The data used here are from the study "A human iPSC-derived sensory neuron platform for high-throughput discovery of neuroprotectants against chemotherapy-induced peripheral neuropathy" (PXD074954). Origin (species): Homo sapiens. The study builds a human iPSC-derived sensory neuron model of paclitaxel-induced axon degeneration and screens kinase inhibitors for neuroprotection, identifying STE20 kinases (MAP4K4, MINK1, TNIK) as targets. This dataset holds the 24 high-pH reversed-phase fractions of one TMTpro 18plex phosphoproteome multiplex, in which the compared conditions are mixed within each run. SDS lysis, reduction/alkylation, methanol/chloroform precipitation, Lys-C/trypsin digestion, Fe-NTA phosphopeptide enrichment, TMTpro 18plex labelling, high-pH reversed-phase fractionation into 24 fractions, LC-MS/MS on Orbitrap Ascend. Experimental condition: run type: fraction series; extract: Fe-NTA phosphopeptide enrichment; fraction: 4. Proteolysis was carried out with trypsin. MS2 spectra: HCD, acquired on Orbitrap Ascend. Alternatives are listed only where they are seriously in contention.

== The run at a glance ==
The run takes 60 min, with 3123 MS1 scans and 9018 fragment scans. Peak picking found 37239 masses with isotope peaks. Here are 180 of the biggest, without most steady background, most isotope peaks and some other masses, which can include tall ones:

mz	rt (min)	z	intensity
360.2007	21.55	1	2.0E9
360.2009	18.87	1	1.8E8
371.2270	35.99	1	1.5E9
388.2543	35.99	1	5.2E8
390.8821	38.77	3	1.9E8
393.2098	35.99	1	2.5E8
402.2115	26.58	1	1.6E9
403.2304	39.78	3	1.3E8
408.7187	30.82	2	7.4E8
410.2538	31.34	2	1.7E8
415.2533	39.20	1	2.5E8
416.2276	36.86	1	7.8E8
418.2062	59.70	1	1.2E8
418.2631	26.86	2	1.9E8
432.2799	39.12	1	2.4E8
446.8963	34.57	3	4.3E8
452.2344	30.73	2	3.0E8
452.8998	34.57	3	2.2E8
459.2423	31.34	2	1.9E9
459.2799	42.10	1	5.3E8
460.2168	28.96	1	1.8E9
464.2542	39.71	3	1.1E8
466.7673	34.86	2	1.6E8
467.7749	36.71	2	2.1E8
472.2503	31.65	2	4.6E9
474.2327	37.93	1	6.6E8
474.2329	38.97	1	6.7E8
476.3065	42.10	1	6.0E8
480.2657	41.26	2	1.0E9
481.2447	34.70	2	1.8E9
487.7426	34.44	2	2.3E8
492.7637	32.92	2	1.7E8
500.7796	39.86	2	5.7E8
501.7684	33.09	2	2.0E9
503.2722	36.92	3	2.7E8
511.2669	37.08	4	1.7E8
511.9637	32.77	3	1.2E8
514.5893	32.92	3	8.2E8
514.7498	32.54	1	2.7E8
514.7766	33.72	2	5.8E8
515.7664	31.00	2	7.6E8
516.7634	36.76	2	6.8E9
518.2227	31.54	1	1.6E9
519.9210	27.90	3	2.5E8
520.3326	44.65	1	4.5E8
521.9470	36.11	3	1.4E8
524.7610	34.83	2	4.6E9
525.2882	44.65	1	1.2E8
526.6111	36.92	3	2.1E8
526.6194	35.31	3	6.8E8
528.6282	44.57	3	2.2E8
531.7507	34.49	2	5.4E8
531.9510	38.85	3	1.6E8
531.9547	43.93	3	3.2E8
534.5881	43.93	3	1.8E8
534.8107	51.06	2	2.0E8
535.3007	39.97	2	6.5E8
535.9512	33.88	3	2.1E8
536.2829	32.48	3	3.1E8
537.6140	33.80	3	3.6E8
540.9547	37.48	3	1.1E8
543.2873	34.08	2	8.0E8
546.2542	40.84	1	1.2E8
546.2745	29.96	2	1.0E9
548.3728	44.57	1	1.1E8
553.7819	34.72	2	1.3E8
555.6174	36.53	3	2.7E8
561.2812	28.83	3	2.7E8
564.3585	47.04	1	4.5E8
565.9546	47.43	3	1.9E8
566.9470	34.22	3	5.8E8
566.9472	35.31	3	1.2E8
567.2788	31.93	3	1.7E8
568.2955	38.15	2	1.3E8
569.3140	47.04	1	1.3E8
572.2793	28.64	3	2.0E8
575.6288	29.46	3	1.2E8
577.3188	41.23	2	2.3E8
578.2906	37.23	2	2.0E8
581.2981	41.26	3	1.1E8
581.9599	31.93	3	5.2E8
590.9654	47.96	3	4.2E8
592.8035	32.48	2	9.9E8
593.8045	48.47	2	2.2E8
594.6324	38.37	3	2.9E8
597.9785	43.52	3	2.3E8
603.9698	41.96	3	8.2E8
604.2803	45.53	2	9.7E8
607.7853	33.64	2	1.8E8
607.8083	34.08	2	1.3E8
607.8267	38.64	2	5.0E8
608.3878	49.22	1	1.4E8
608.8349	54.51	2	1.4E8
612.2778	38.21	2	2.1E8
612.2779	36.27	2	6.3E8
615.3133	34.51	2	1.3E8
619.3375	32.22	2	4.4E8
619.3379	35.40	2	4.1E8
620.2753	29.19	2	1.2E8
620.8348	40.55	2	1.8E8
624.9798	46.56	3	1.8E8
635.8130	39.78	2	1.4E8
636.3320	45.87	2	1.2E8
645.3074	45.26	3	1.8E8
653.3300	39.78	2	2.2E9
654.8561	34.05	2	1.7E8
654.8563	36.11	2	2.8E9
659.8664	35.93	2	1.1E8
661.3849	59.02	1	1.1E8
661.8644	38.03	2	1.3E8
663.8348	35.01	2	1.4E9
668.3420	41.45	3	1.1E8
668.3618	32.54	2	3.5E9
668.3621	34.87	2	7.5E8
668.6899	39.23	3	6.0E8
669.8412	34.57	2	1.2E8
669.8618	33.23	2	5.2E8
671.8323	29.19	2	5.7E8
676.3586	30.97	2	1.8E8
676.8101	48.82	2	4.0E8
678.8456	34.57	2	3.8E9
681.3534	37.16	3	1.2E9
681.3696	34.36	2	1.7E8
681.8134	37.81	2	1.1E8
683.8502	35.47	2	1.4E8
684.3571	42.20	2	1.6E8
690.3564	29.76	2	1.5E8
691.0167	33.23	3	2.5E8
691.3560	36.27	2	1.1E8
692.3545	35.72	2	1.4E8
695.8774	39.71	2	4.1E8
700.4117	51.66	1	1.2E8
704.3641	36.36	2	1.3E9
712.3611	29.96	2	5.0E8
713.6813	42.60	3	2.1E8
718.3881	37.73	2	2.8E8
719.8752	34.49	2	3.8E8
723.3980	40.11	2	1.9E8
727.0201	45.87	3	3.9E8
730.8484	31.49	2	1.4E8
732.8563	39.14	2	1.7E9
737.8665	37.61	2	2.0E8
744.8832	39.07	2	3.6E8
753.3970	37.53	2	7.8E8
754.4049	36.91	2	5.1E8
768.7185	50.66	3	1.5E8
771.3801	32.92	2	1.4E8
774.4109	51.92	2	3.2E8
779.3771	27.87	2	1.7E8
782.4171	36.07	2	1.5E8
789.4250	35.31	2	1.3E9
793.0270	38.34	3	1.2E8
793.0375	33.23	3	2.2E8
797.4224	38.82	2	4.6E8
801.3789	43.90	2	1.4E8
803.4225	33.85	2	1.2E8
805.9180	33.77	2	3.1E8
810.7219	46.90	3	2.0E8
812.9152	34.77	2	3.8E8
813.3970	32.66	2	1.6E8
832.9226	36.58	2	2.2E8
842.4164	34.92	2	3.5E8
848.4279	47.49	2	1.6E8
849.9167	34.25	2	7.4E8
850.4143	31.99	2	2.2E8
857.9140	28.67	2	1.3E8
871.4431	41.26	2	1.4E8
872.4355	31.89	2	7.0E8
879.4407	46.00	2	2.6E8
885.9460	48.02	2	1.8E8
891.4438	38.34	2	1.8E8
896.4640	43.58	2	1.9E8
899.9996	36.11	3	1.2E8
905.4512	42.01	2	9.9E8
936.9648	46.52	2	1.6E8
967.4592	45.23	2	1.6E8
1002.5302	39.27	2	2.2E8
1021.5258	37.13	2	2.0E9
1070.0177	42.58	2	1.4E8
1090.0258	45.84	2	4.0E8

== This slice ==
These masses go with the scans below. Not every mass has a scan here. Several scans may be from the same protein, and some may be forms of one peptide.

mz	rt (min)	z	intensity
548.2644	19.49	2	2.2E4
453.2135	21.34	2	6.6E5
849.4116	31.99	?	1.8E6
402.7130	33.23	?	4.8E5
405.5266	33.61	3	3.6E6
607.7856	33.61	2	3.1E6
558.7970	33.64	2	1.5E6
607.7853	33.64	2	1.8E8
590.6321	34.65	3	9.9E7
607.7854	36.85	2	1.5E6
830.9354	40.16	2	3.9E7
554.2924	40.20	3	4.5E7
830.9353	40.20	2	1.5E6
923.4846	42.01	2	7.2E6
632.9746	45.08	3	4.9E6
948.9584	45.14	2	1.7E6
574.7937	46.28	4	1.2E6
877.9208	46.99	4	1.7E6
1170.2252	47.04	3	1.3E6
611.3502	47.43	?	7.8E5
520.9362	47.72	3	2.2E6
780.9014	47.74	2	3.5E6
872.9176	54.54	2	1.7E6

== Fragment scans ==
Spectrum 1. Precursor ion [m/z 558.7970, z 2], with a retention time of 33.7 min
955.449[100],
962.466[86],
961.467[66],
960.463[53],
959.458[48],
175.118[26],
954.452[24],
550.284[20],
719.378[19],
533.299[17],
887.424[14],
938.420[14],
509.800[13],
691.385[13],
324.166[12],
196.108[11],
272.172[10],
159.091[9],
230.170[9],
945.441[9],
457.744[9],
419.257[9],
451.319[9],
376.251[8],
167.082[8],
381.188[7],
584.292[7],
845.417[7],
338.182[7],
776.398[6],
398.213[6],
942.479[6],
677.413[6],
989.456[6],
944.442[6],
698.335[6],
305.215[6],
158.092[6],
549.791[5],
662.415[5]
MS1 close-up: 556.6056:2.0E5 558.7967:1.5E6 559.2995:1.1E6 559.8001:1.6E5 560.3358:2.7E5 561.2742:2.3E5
Ions assigned: {"175.118": "y(1)", "550.284": "p-NH3++", "719.378": "b(3)", "533.299": "b(2)", "691.385": "a(3)", "324.166": "y(3)-NH3", "272.172": "y(2)", "159.091": "imm W", "419.257": "b(1)", "381.188": "y(4)-NH3", "584.292": "y(5)", "845.417": "b(5)", "776.398": "b(4)", "398.213": "y(4)", "942.479": "b(6)", "698.335": "y(6)", "305.215": "tag ion", "158.092": "y(1)-NH3", "549.791": "p-H2O++"}
Top hit: [TMTpro]-NNWGS[Dehydrated]PR [0.90]

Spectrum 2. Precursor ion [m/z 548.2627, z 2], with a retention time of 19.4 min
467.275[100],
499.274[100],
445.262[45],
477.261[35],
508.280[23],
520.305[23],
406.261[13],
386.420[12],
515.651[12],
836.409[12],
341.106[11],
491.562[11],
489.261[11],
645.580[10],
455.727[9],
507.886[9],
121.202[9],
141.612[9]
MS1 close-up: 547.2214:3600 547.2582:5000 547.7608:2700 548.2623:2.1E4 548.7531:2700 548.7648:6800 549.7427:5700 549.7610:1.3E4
Ions assigned: nothing assigned
Top hit: unknown

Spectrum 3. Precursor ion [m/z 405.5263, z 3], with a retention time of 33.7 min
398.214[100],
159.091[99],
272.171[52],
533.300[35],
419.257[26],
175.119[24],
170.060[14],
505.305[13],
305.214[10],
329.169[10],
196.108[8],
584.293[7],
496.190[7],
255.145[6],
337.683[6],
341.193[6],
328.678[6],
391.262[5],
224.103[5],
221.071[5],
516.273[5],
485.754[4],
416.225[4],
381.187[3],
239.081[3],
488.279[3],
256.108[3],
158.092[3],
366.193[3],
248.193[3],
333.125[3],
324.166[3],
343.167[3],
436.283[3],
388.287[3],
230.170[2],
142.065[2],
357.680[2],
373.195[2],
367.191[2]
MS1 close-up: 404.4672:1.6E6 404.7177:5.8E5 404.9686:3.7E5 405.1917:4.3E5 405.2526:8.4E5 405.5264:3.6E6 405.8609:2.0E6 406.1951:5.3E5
Relative to scan 1, the neutral mass is about 97.98 Da heavier. Recurring here: scan 1's b(1), b(2), y(1) and y(2). Shifted by that mass: scan 1's y(4) to 496.190.
Ions assigned: {"398.214": "y(4)-H3PO4", "159.091": "imm W", "272.171": "y(2)", "533.300": "b(2)", "419.257": "b(1)", "175.119": "y(1)", "505.305": "a(2)", "305.214": "tag ion", "584.293": "y(5)-H3PO4", "496.190": "y(4)", "255.145": "y(2)-NH3", "341.193": "y(3)-H3PO4", "391.262": "a(1)", "516.273": "b(2)-NH3", "158.092": "y(1)-NH3", "333.125": "y(5)-NH3++"}
Top hit: [TMTpro]-NNWGS[Phospho]PR [0.99]

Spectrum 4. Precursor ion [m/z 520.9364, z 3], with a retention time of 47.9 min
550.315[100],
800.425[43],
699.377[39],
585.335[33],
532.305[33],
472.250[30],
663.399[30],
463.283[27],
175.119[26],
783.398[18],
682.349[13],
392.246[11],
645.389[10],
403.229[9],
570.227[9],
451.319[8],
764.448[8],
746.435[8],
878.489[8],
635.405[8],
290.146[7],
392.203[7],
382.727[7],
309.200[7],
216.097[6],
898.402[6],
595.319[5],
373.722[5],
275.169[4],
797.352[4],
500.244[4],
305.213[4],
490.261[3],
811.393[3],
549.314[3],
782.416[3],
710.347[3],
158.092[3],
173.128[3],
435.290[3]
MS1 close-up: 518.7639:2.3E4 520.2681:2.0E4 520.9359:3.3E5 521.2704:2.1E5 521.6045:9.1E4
Ions assigned: {"550.315": "b(3)", "800.425": "y(7)-H3PO4", "699.377": "y(6)-H3PO4", "585.335": "y(5)-H3PO4", "532.305": "b(3)-H2O", "472.250": "y(4)-H3PO4", "663.399": "b(4)", "463.283": "b(2)", "175.119": "y(1)", "392.246": "b(1)", "645.389": "b(4)-H2O", "403.229": "y(3)", "570.227": "y(4)", "764.448": "b(5)", "746.435": "b(5)-H2O", "878.489": "b(6)", "635.405": "a(4)", "290.146": "y(2)", "216.097": "TN internal", "898.402": "y(7)", "797.352": "y(6)", "305.213": "tag ion", "158.092": "y(1)-NH3", "435.290": "a(2)"}
Top hit: [TMTpro]-SASITNLS[Phospho]LDR [0.99]

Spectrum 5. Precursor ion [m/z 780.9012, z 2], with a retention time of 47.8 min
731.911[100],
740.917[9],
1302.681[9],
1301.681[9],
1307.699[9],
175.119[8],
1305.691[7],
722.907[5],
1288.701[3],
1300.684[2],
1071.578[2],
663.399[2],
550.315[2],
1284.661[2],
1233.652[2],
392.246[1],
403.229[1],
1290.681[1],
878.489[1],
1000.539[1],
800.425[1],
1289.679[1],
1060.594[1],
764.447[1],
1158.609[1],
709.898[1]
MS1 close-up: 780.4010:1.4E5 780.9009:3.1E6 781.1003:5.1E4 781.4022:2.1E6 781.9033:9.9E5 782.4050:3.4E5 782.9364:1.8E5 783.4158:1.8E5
The same neutral mass as scan 4, in a different charge state and at about the same time. The peaks in common include scan 4's b(1), b(3), b(4), b(5), b(6), y(1) and y(3).
Ions assigned: {"731.911": "p-H3PO4++", "175.119": "y(1)", "1288.701": "b(10)-H3PO4", "1071.578": "y(10)-H3PO4", "663.399": "b(4)", "550.315": "b(3)", "392.246": "b(1)", "403.229": "y(3)", "878.489": "b(6)", "1000.539": "y(9)-H3PO4", "800.425": "y(7)-H3PO4", "1060.594": "b(8)-H3PO4", "764.447": "b(5)"}
Top hit: [TMTpro]-SASITNLS[Phospho]LDR [0.99]

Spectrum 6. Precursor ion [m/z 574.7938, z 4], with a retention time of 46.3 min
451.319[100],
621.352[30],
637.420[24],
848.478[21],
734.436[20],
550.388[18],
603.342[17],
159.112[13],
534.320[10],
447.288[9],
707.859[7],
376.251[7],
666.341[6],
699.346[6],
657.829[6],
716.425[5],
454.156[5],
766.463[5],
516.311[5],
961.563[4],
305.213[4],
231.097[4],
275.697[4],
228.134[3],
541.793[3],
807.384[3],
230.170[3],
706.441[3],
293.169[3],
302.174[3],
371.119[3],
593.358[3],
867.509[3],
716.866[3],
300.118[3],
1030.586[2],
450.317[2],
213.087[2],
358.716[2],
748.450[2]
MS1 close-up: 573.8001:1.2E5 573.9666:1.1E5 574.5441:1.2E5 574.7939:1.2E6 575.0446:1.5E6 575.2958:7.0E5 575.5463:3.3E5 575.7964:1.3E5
Ions assigned: {"451.319": "y(1)", "621.352": "b(4)", "637.420": "y(3)", "848.478": "b(6)", "734.436": "b(5)", "550.388": "y(2)", "603.342": "b(4)-H2O", "534.320": "b(3)", "447.288": "b(2)", "376.251": "b(1)", "716.425": "b(5)-H2O", "766.463": "y(4)", "516.311": "b(3)-H2O", "961.563": "b(7)", "305.213": "tag ion", "231.097": "ET internal", "275.697": "y(2)++", "228.134": "LN internal", "706.441": "a(5)", "593.358": "a(4)", "867.509": "y(5)", "1030.586": "b(8)-H3PO4", "213.087": "ET-H2O internal", "748.450": "y(4)-H2O"}
Top hit: [TMTpro]-AASSLNLS[Phospho]N[Deamidated]GETESVK[TMTpro] [0.90]

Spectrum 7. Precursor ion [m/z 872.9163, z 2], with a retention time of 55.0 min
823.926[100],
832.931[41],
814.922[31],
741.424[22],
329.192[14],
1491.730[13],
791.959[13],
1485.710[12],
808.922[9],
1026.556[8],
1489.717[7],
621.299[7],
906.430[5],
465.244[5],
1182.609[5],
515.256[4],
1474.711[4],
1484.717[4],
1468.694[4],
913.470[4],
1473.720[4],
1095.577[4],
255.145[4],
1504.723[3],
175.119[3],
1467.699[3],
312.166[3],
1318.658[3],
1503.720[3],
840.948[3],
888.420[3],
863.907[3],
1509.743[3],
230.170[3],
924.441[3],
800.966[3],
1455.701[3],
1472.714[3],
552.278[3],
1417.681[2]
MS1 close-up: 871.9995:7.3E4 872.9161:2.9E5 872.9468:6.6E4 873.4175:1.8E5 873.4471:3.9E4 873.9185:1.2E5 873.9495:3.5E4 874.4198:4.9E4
Ions assigned: {"823.926": "p-H3PO4++", "741.424": "y(7)", "329.192": "y(3)", "1026.556": "y(10)", "621.299": "b(3)-H3PO4", "906.430": "b(6)-H3PO4", "465.244": "b(1)", "1182.609": "y(12)-H3PO4", "515.256": "y(5)", "913.470": "y(9)", "1095.577": "y(11)-H3PO4", "255.145": "y(2)-NH3", "175.119": "y(1)", "312.166": "y(3)-NH3", "1318.658": "b(10)-H3PO4", "863.907": "p-H2O++", "552.278": "b(2)"}
Top hit: [TMTpro]-C[Carbamidomethyl]SS[Phospho]LGDLLGEGPR [0.98]

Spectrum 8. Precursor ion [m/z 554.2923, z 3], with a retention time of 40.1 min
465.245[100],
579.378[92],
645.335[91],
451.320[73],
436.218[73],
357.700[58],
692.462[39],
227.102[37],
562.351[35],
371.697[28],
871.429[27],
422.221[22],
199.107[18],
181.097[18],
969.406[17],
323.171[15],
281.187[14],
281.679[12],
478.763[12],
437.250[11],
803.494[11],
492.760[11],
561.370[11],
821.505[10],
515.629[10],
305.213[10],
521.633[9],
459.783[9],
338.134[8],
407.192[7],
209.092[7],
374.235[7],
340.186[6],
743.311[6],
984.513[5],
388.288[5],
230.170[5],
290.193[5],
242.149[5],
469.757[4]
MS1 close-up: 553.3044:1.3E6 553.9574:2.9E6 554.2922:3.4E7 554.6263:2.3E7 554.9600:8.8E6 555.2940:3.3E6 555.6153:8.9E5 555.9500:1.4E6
Ions assigned: {"465.245": "b(1)", "579.378": "y(2)", "645.335": "b(3)-H3PO4", "451.320": "y(1)", "692.462": "y(3)", "227.102": "PE internal", "562.351": "y(2)-NH3", "871.429": "b(5)-H3PO4", "199.107": "PE-CO internal", "969.406": "b(5)", "281.679": "y(2)-NH3++", "437.250": "a(1)", "803.494": "y(4)-H2O", "561.370": "y(2)-H2O", "821.505": "y(4)", "305.213": "tag ion", "521.633": "p-H3PO4+++", "459.783": "y(5)++", "209.092": "PE-H2O internal", "340.186": "PEI internal", "743.311": "b(3)", "984.513": "b(6)-H3PO4", "290.193": "y(2)++", "242.149": "IQ internal"}
Top hit: [TMTpro]-C[Carbamidomethyl]PT[Phospho]PEIQK[TMTpro] [0.99]

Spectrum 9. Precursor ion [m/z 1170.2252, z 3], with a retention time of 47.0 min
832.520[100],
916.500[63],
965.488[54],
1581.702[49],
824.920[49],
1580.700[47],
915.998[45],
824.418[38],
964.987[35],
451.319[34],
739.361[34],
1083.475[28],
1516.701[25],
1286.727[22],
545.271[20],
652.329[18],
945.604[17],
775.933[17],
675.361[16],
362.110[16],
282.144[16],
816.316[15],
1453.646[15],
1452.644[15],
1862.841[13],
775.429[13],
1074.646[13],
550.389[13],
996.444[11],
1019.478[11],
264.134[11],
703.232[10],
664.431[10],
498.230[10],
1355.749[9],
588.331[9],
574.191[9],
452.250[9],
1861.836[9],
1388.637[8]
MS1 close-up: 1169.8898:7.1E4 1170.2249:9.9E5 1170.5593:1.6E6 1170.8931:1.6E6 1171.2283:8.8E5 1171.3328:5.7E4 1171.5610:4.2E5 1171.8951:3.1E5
Ions assigned: {"832.520": "y(5)", "916.500": "y(15)-H3PO4++ 13C", "965.488": "y(15)++ 13C", "1581.702": "b(12) 13C", "824.920": "y(12)++ 13C", "1580.700": "b(12)", "915.998": "y(15)-H3PO4++", "824.418": "y(12)++", "964.987": "y(15)++", "451.319": "y(1)", "739.361": "b(4)", "1083.475": "b(7)", "1516.701": "b(12)-CH4SO", "1286.727": "y(9)", "652.329": "b(3)", "945.604": "y(6)", "775.933": "y(12)-H3PO4++ 13C", "675.361": "b(4)-CH4SO", "362.110": "PPS[Phospho] internal", "282.144": "PPS internal", "1453.646": "b(11) 13C", "1452.644": "b(11)", "1862.841": "b(15) 13C", "775.429": "y(12)-H3PO4++", "1074.646": "y(7)", "550.389": "y(2)", "996.444": "b(6)", "1019.478": "b(7)-CH4SO", "264.134": "PPS-H2O internal", "703.232": "PPS[Phospho]PDE internal", "664.431": "y(3)", "498.230": "PSGQQ internal", "1355.749": "y(10)-H3PO4", "588.331": "b(3)-CH4SO", "574.191": "PPS[Phospho]PD internal", "452.250": "b(1)", "1861.836": "b(15)", "1388.637": "b(11)-CH4SO"}
Top hit: [TMTpro]-M[Oxidation]AESPC[Carbamidomethyl]SPSGQQPPSPPS[Phospho]PDELPANVK[TMTpro] [0.99]

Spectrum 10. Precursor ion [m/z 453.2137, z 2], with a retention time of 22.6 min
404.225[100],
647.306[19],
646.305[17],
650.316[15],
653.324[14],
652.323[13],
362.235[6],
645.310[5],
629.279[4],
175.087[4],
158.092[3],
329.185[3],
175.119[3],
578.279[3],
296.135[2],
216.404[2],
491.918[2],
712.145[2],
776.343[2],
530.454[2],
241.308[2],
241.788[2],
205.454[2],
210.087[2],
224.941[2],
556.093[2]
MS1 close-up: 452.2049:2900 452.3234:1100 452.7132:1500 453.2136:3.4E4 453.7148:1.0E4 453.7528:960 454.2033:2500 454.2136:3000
Ions assigned: nothing assigned
Top hit: unassigned

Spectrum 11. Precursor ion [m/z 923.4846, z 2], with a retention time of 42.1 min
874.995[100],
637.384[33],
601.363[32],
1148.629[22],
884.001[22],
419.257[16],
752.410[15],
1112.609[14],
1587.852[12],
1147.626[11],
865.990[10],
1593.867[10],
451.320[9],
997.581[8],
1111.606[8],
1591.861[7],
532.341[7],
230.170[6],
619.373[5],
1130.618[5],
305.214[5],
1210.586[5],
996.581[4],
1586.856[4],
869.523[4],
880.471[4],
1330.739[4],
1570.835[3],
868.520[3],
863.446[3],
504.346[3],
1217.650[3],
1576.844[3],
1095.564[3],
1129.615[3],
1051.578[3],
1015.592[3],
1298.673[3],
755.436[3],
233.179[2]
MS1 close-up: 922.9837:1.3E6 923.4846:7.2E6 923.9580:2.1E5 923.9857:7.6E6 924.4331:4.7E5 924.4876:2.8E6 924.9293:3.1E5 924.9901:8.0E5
Ions assigned: {"637.384": "y(3)", "601.363": "b(3)-H3PO4", "419.257": "b(1)", "752.410": "y(4)", "1147.626": "y(8)", "451.320": "y(1)", "1111.606": "b(8)-H3PO4", "532.341": "b(2)", "619.373": "y(3)-H2O", "305.214": "tag ion", "996.581": "b(7)-H3PO4", "880.471": "y(5)", "868.520": "b(6)-H3PO4", "863.446": "y(5)-NH3", "504.346": "a(2)", "1129.615": "y(8)-H2O", "755.436": "b(5)-H3PO4"}
Top hit: [TMTpro]-NIS[Phospho]PGLQN[Deamidated]GEK[TMTpro] [0.90]

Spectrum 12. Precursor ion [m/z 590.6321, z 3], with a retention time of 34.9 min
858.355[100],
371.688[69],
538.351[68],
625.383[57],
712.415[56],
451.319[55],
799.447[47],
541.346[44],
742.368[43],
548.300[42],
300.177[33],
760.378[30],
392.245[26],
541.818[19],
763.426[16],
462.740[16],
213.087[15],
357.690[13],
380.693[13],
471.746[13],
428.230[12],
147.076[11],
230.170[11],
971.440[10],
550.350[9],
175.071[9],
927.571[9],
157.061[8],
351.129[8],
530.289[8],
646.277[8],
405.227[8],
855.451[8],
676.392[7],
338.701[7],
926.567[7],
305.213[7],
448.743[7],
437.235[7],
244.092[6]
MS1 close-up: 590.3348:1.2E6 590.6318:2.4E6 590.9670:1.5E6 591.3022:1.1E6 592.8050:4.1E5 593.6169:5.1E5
Ions assigned: {"858.355": "b(5)", "538.351": "y(2)", "625.383": "y(3)", "712.415": "y(4)", "451.319": "y(1)", "799.447": "y(5)", "548.300": "b(3)-H3PO4", "760.378": "b(5)-H3PO4", "392.245": "b(1)", "213.087": "PD internal", "147.076": "SS-CO internal", "971.440": "b(6)", "175.071": "SS internal", "157.061": "SS-H2O internal", "646.277": "b(3)", "305.213": "tag ion"}
Top hit: [TMTpro]-SSS[Phospho]PDLSSSSK[TMTpro] [0.65] / [TMTpro]-SS[Phospho]SPDLSSSSK[TMTpro] [0.30]
The doubt is over which residue is modified.

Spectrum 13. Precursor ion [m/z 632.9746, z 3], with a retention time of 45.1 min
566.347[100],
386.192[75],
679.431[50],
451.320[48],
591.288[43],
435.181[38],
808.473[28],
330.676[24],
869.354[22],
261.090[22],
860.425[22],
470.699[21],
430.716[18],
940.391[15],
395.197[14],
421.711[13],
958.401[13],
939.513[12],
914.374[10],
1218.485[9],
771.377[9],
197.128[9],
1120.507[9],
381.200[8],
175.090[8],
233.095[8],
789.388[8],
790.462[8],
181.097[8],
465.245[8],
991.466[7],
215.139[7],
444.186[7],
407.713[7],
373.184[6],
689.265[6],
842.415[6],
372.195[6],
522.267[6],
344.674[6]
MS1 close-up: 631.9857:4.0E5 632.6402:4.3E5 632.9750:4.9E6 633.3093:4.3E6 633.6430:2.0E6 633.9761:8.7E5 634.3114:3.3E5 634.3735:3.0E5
Ions assigned: {"566.347": "y(2)", "679.431": "y(3)", "451.320": "y(1)", "591.288": "b(3)-H3PO4", "808.473": "y(4)", "869.354": "b(5)-H2O", "261.090": "ME internal", "860.425": "b(6)-H3PO4", "940.391": "b(6)-H2O", "958.401": "b(6)", "939.513": "y(5)", "1218.485": "b(8)", "1120.507": "b(8)-H3PO4", "233.095": "ME-CO internal", "789.388": "b(5)-H3PO4", "790.462": "y(4)-H2O", "465.245": "b(1)", "991.466": "b(7)-H3PO4", "689.265": "b(3)", "522.267": "b(2)"}
Top hit: [TMTpro]-C[Carbamidomethyl]GS[Phospho]PTAMEIDK[TMTpro] [0.99]

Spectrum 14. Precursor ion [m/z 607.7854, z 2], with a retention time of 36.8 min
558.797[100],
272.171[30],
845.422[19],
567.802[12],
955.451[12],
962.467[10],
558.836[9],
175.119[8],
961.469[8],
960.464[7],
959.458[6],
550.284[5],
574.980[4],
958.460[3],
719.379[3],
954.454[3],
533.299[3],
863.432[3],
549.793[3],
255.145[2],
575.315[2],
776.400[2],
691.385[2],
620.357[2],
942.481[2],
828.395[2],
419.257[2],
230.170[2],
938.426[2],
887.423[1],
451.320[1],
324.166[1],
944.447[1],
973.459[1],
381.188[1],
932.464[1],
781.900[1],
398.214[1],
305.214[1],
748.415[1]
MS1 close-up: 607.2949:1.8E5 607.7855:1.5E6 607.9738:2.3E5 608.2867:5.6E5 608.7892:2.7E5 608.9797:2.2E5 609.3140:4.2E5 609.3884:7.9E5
The same neutral mass as scan 3, in a different charge state, but 3 min later. Shared peaks include that scan's b(1), b(2), y(1) and y(2).
Ions assigned: {"558.797": "p-H3PO4++", "272.171": "y(2)", "845.422": "b(5)-H3PO4", "175.119": "y(1)", "719.379": "b(3)", "533.299": "b(2)", "255.145": "y(2)-NH3", "776.400": "b(4)", "691.385": "a(3)", "942.481": "b(6)-H3PO4", "419.257": "b(1)", "398.214": "y(4)-H3PO4", "305.214": "tag ion"}
Top hit: [TMTpro]-NNWGS[Phospho]PR [0.99]

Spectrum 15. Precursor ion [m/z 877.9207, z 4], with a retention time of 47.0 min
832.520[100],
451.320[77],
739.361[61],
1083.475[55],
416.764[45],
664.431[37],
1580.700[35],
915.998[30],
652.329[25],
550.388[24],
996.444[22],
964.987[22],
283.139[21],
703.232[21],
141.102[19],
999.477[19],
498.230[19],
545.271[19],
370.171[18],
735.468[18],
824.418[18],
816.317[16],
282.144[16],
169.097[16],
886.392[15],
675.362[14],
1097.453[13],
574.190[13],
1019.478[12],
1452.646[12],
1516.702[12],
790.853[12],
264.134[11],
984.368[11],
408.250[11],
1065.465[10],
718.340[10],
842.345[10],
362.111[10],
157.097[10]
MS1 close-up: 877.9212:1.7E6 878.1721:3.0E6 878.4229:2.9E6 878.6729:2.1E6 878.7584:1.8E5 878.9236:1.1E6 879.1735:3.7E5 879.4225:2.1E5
Same neutral mass as scan 9, at another charge and at about the same time. Shared peaks include scan 9's b(11), b(12), y(1), y(2), y(3), y(5), y(12)++ and y(15)++.
Ions assigned: {"832.520": "y(5)", "451.320": "y(1)", "739.361": "b(4)", "1083.475": "b(7)", "416.764": "y(5)++", "664.431": "y(3)", "1580.700": "b(12)", "915.998": "y(15)-H3PO4++", "652.329": "b(3)", "550.388": "y(2)", "996.444": "b(6)", "964.987": "y(15)++", "283.139": "PAN internal", "703.232": "PPS[Phospho]PDE internal", "141.102": "PA-CO internal", "498.230": "PSGQQ internal", "370.171": "PSGQ internal", "735.468": "y(4)", "824.418": "y(12)++", "282.144": "PPS internal", "169.097": "PA internal", "675.362": "b(4)-CH4SO", "574.190": "PPS[Phospho]PD internal", "1019.478": "b(7)-CH4SO", "1452.646": "b(11)", "1516.702": "b(12)-CH4SO", "264.134": "PPS-H2O internal", "408.250": "y(5)-NH3++", "1065.465": "b(7)-H2O", "362.111": "PPS[Phospho] internal"}
Top hit: [TMTpro]-M[Oxidation]AESPC[Carbamidomethyl]SPSGQQPPSPPS[Phospho]PDELPANVK[TMTpro] [0.75] / [TMTpro]-M[Oxidation]AESPC[Carbamidomethyl]SPSGQQPPS[Phospho]PPSPDELPANVK[TMTpro] [0.15]
The doubt is over which residue is modified.

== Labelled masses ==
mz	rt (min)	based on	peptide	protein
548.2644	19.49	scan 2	not assigned	-
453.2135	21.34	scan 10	not assigned	-
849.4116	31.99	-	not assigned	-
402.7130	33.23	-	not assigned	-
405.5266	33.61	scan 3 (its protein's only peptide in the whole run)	[TMTpro]-NNWGS[Phospho]PR	ITGA7 (rests on one peptide)
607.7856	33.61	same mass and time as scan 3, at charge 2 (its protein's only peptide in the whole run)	[TMTpro]-NNWGS[Phospho]PR	ITGA7 (rests on one peptide)
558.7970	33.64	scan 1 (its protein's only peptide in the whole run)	[TMTpro]-NNWGS[Dehydrated]PR	ITGA7 (rests on one peptide)
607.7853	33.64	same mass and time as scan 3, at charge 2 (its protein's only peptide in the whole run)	[TMTpro]-NNWGS[Phospho]PR	ITGA7 (rests on one peptide)
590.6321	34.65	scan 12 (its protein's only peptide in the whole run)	[TMTpro]-SSS[Phospho]PDLSSSSK[TMTpro] (site uncertain)	FRY (rests on one peptide)
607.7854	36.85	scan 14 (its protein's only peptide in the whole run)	[TMTpro]-NNWGS[Phospho]PR	ITGA7 (rests on one peptide)
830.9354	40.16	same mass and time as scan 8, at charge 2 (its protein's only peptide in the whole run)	[TMTpro]-C[Carbamidomethyl]PT[Phospho]PEIQK[TMTpro]	USP8 (rests on one peptide)
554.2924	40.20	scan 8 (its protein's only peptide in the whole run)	[TMTpro]-C[Carbamidomethyl]PT[Phospho]PEIQK[TMTpro]	USP8 (rests on one peptide)
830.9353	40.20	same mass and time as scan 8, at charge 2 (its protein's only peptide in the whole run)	[TMTpro]-C[Carbamidomethyl]PT[Phospho]PEIQK[TMTpro]	USP8 (rests on one peptide)
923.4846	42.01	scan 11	[TMTpro]-NIS[Phospho]PGLQN[Deamidated]GEK[TMTpro]	PIKFYVE
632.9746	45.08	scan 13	[TMTpro]-C[Carbamidomethyl]GS[Phospho]PTAMEIDK[TMTpro]	ITPKB
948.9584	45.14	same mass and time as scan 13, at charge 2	[TMTpro]-C[Carbamidomethyl]GS[Phospho]PTAMEIDK[TMTpro]	ITPKB
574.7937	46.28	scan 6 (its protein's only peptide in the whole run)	[TMTpro]-AASSLNLS[Phospho]N[Deamidated]GETESVK[TMTpro]	MAP4K4 (rests on one peptide)
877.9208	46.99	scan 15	[TMTpro]-M[Oxidation]AESPC[Carbamidomethyl]SPSGQQPPSPPS[Phospho]PDELPANVK[TMTpro] (site uncertain)	SCRIB
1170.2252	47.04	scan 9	[TMTpro]-M[Oxidation]AESPC[Carbamidomethyl]SPSGQQPPSPPS[Phospho]PDELPANVK[TMTpro]	SCRIB
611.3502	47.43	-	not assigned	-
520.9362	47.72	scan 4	[TMTpro]-SASITNLS[Phospho]LDR	PIKFYVE
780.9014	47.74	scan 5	[TMTpro]-SASITNLS[Phospho]LDR	PIKFYVE
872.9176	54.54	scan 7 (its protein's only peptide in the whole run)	[TMTpro]-C[Carbamidomethyl]SS[Phospho]LGDLLGEGPR	PLEKHO2 (rests on one peptide)

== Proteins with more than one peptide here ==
- Scans 4, 5 and 11: 2 peptides of 1-phosphatidylinositol 3-phosphate 5-kinase (PIKFYVE, Q9Y2I7). These scans cover residues 305-315 and 1547-1557 of its 2098 residues.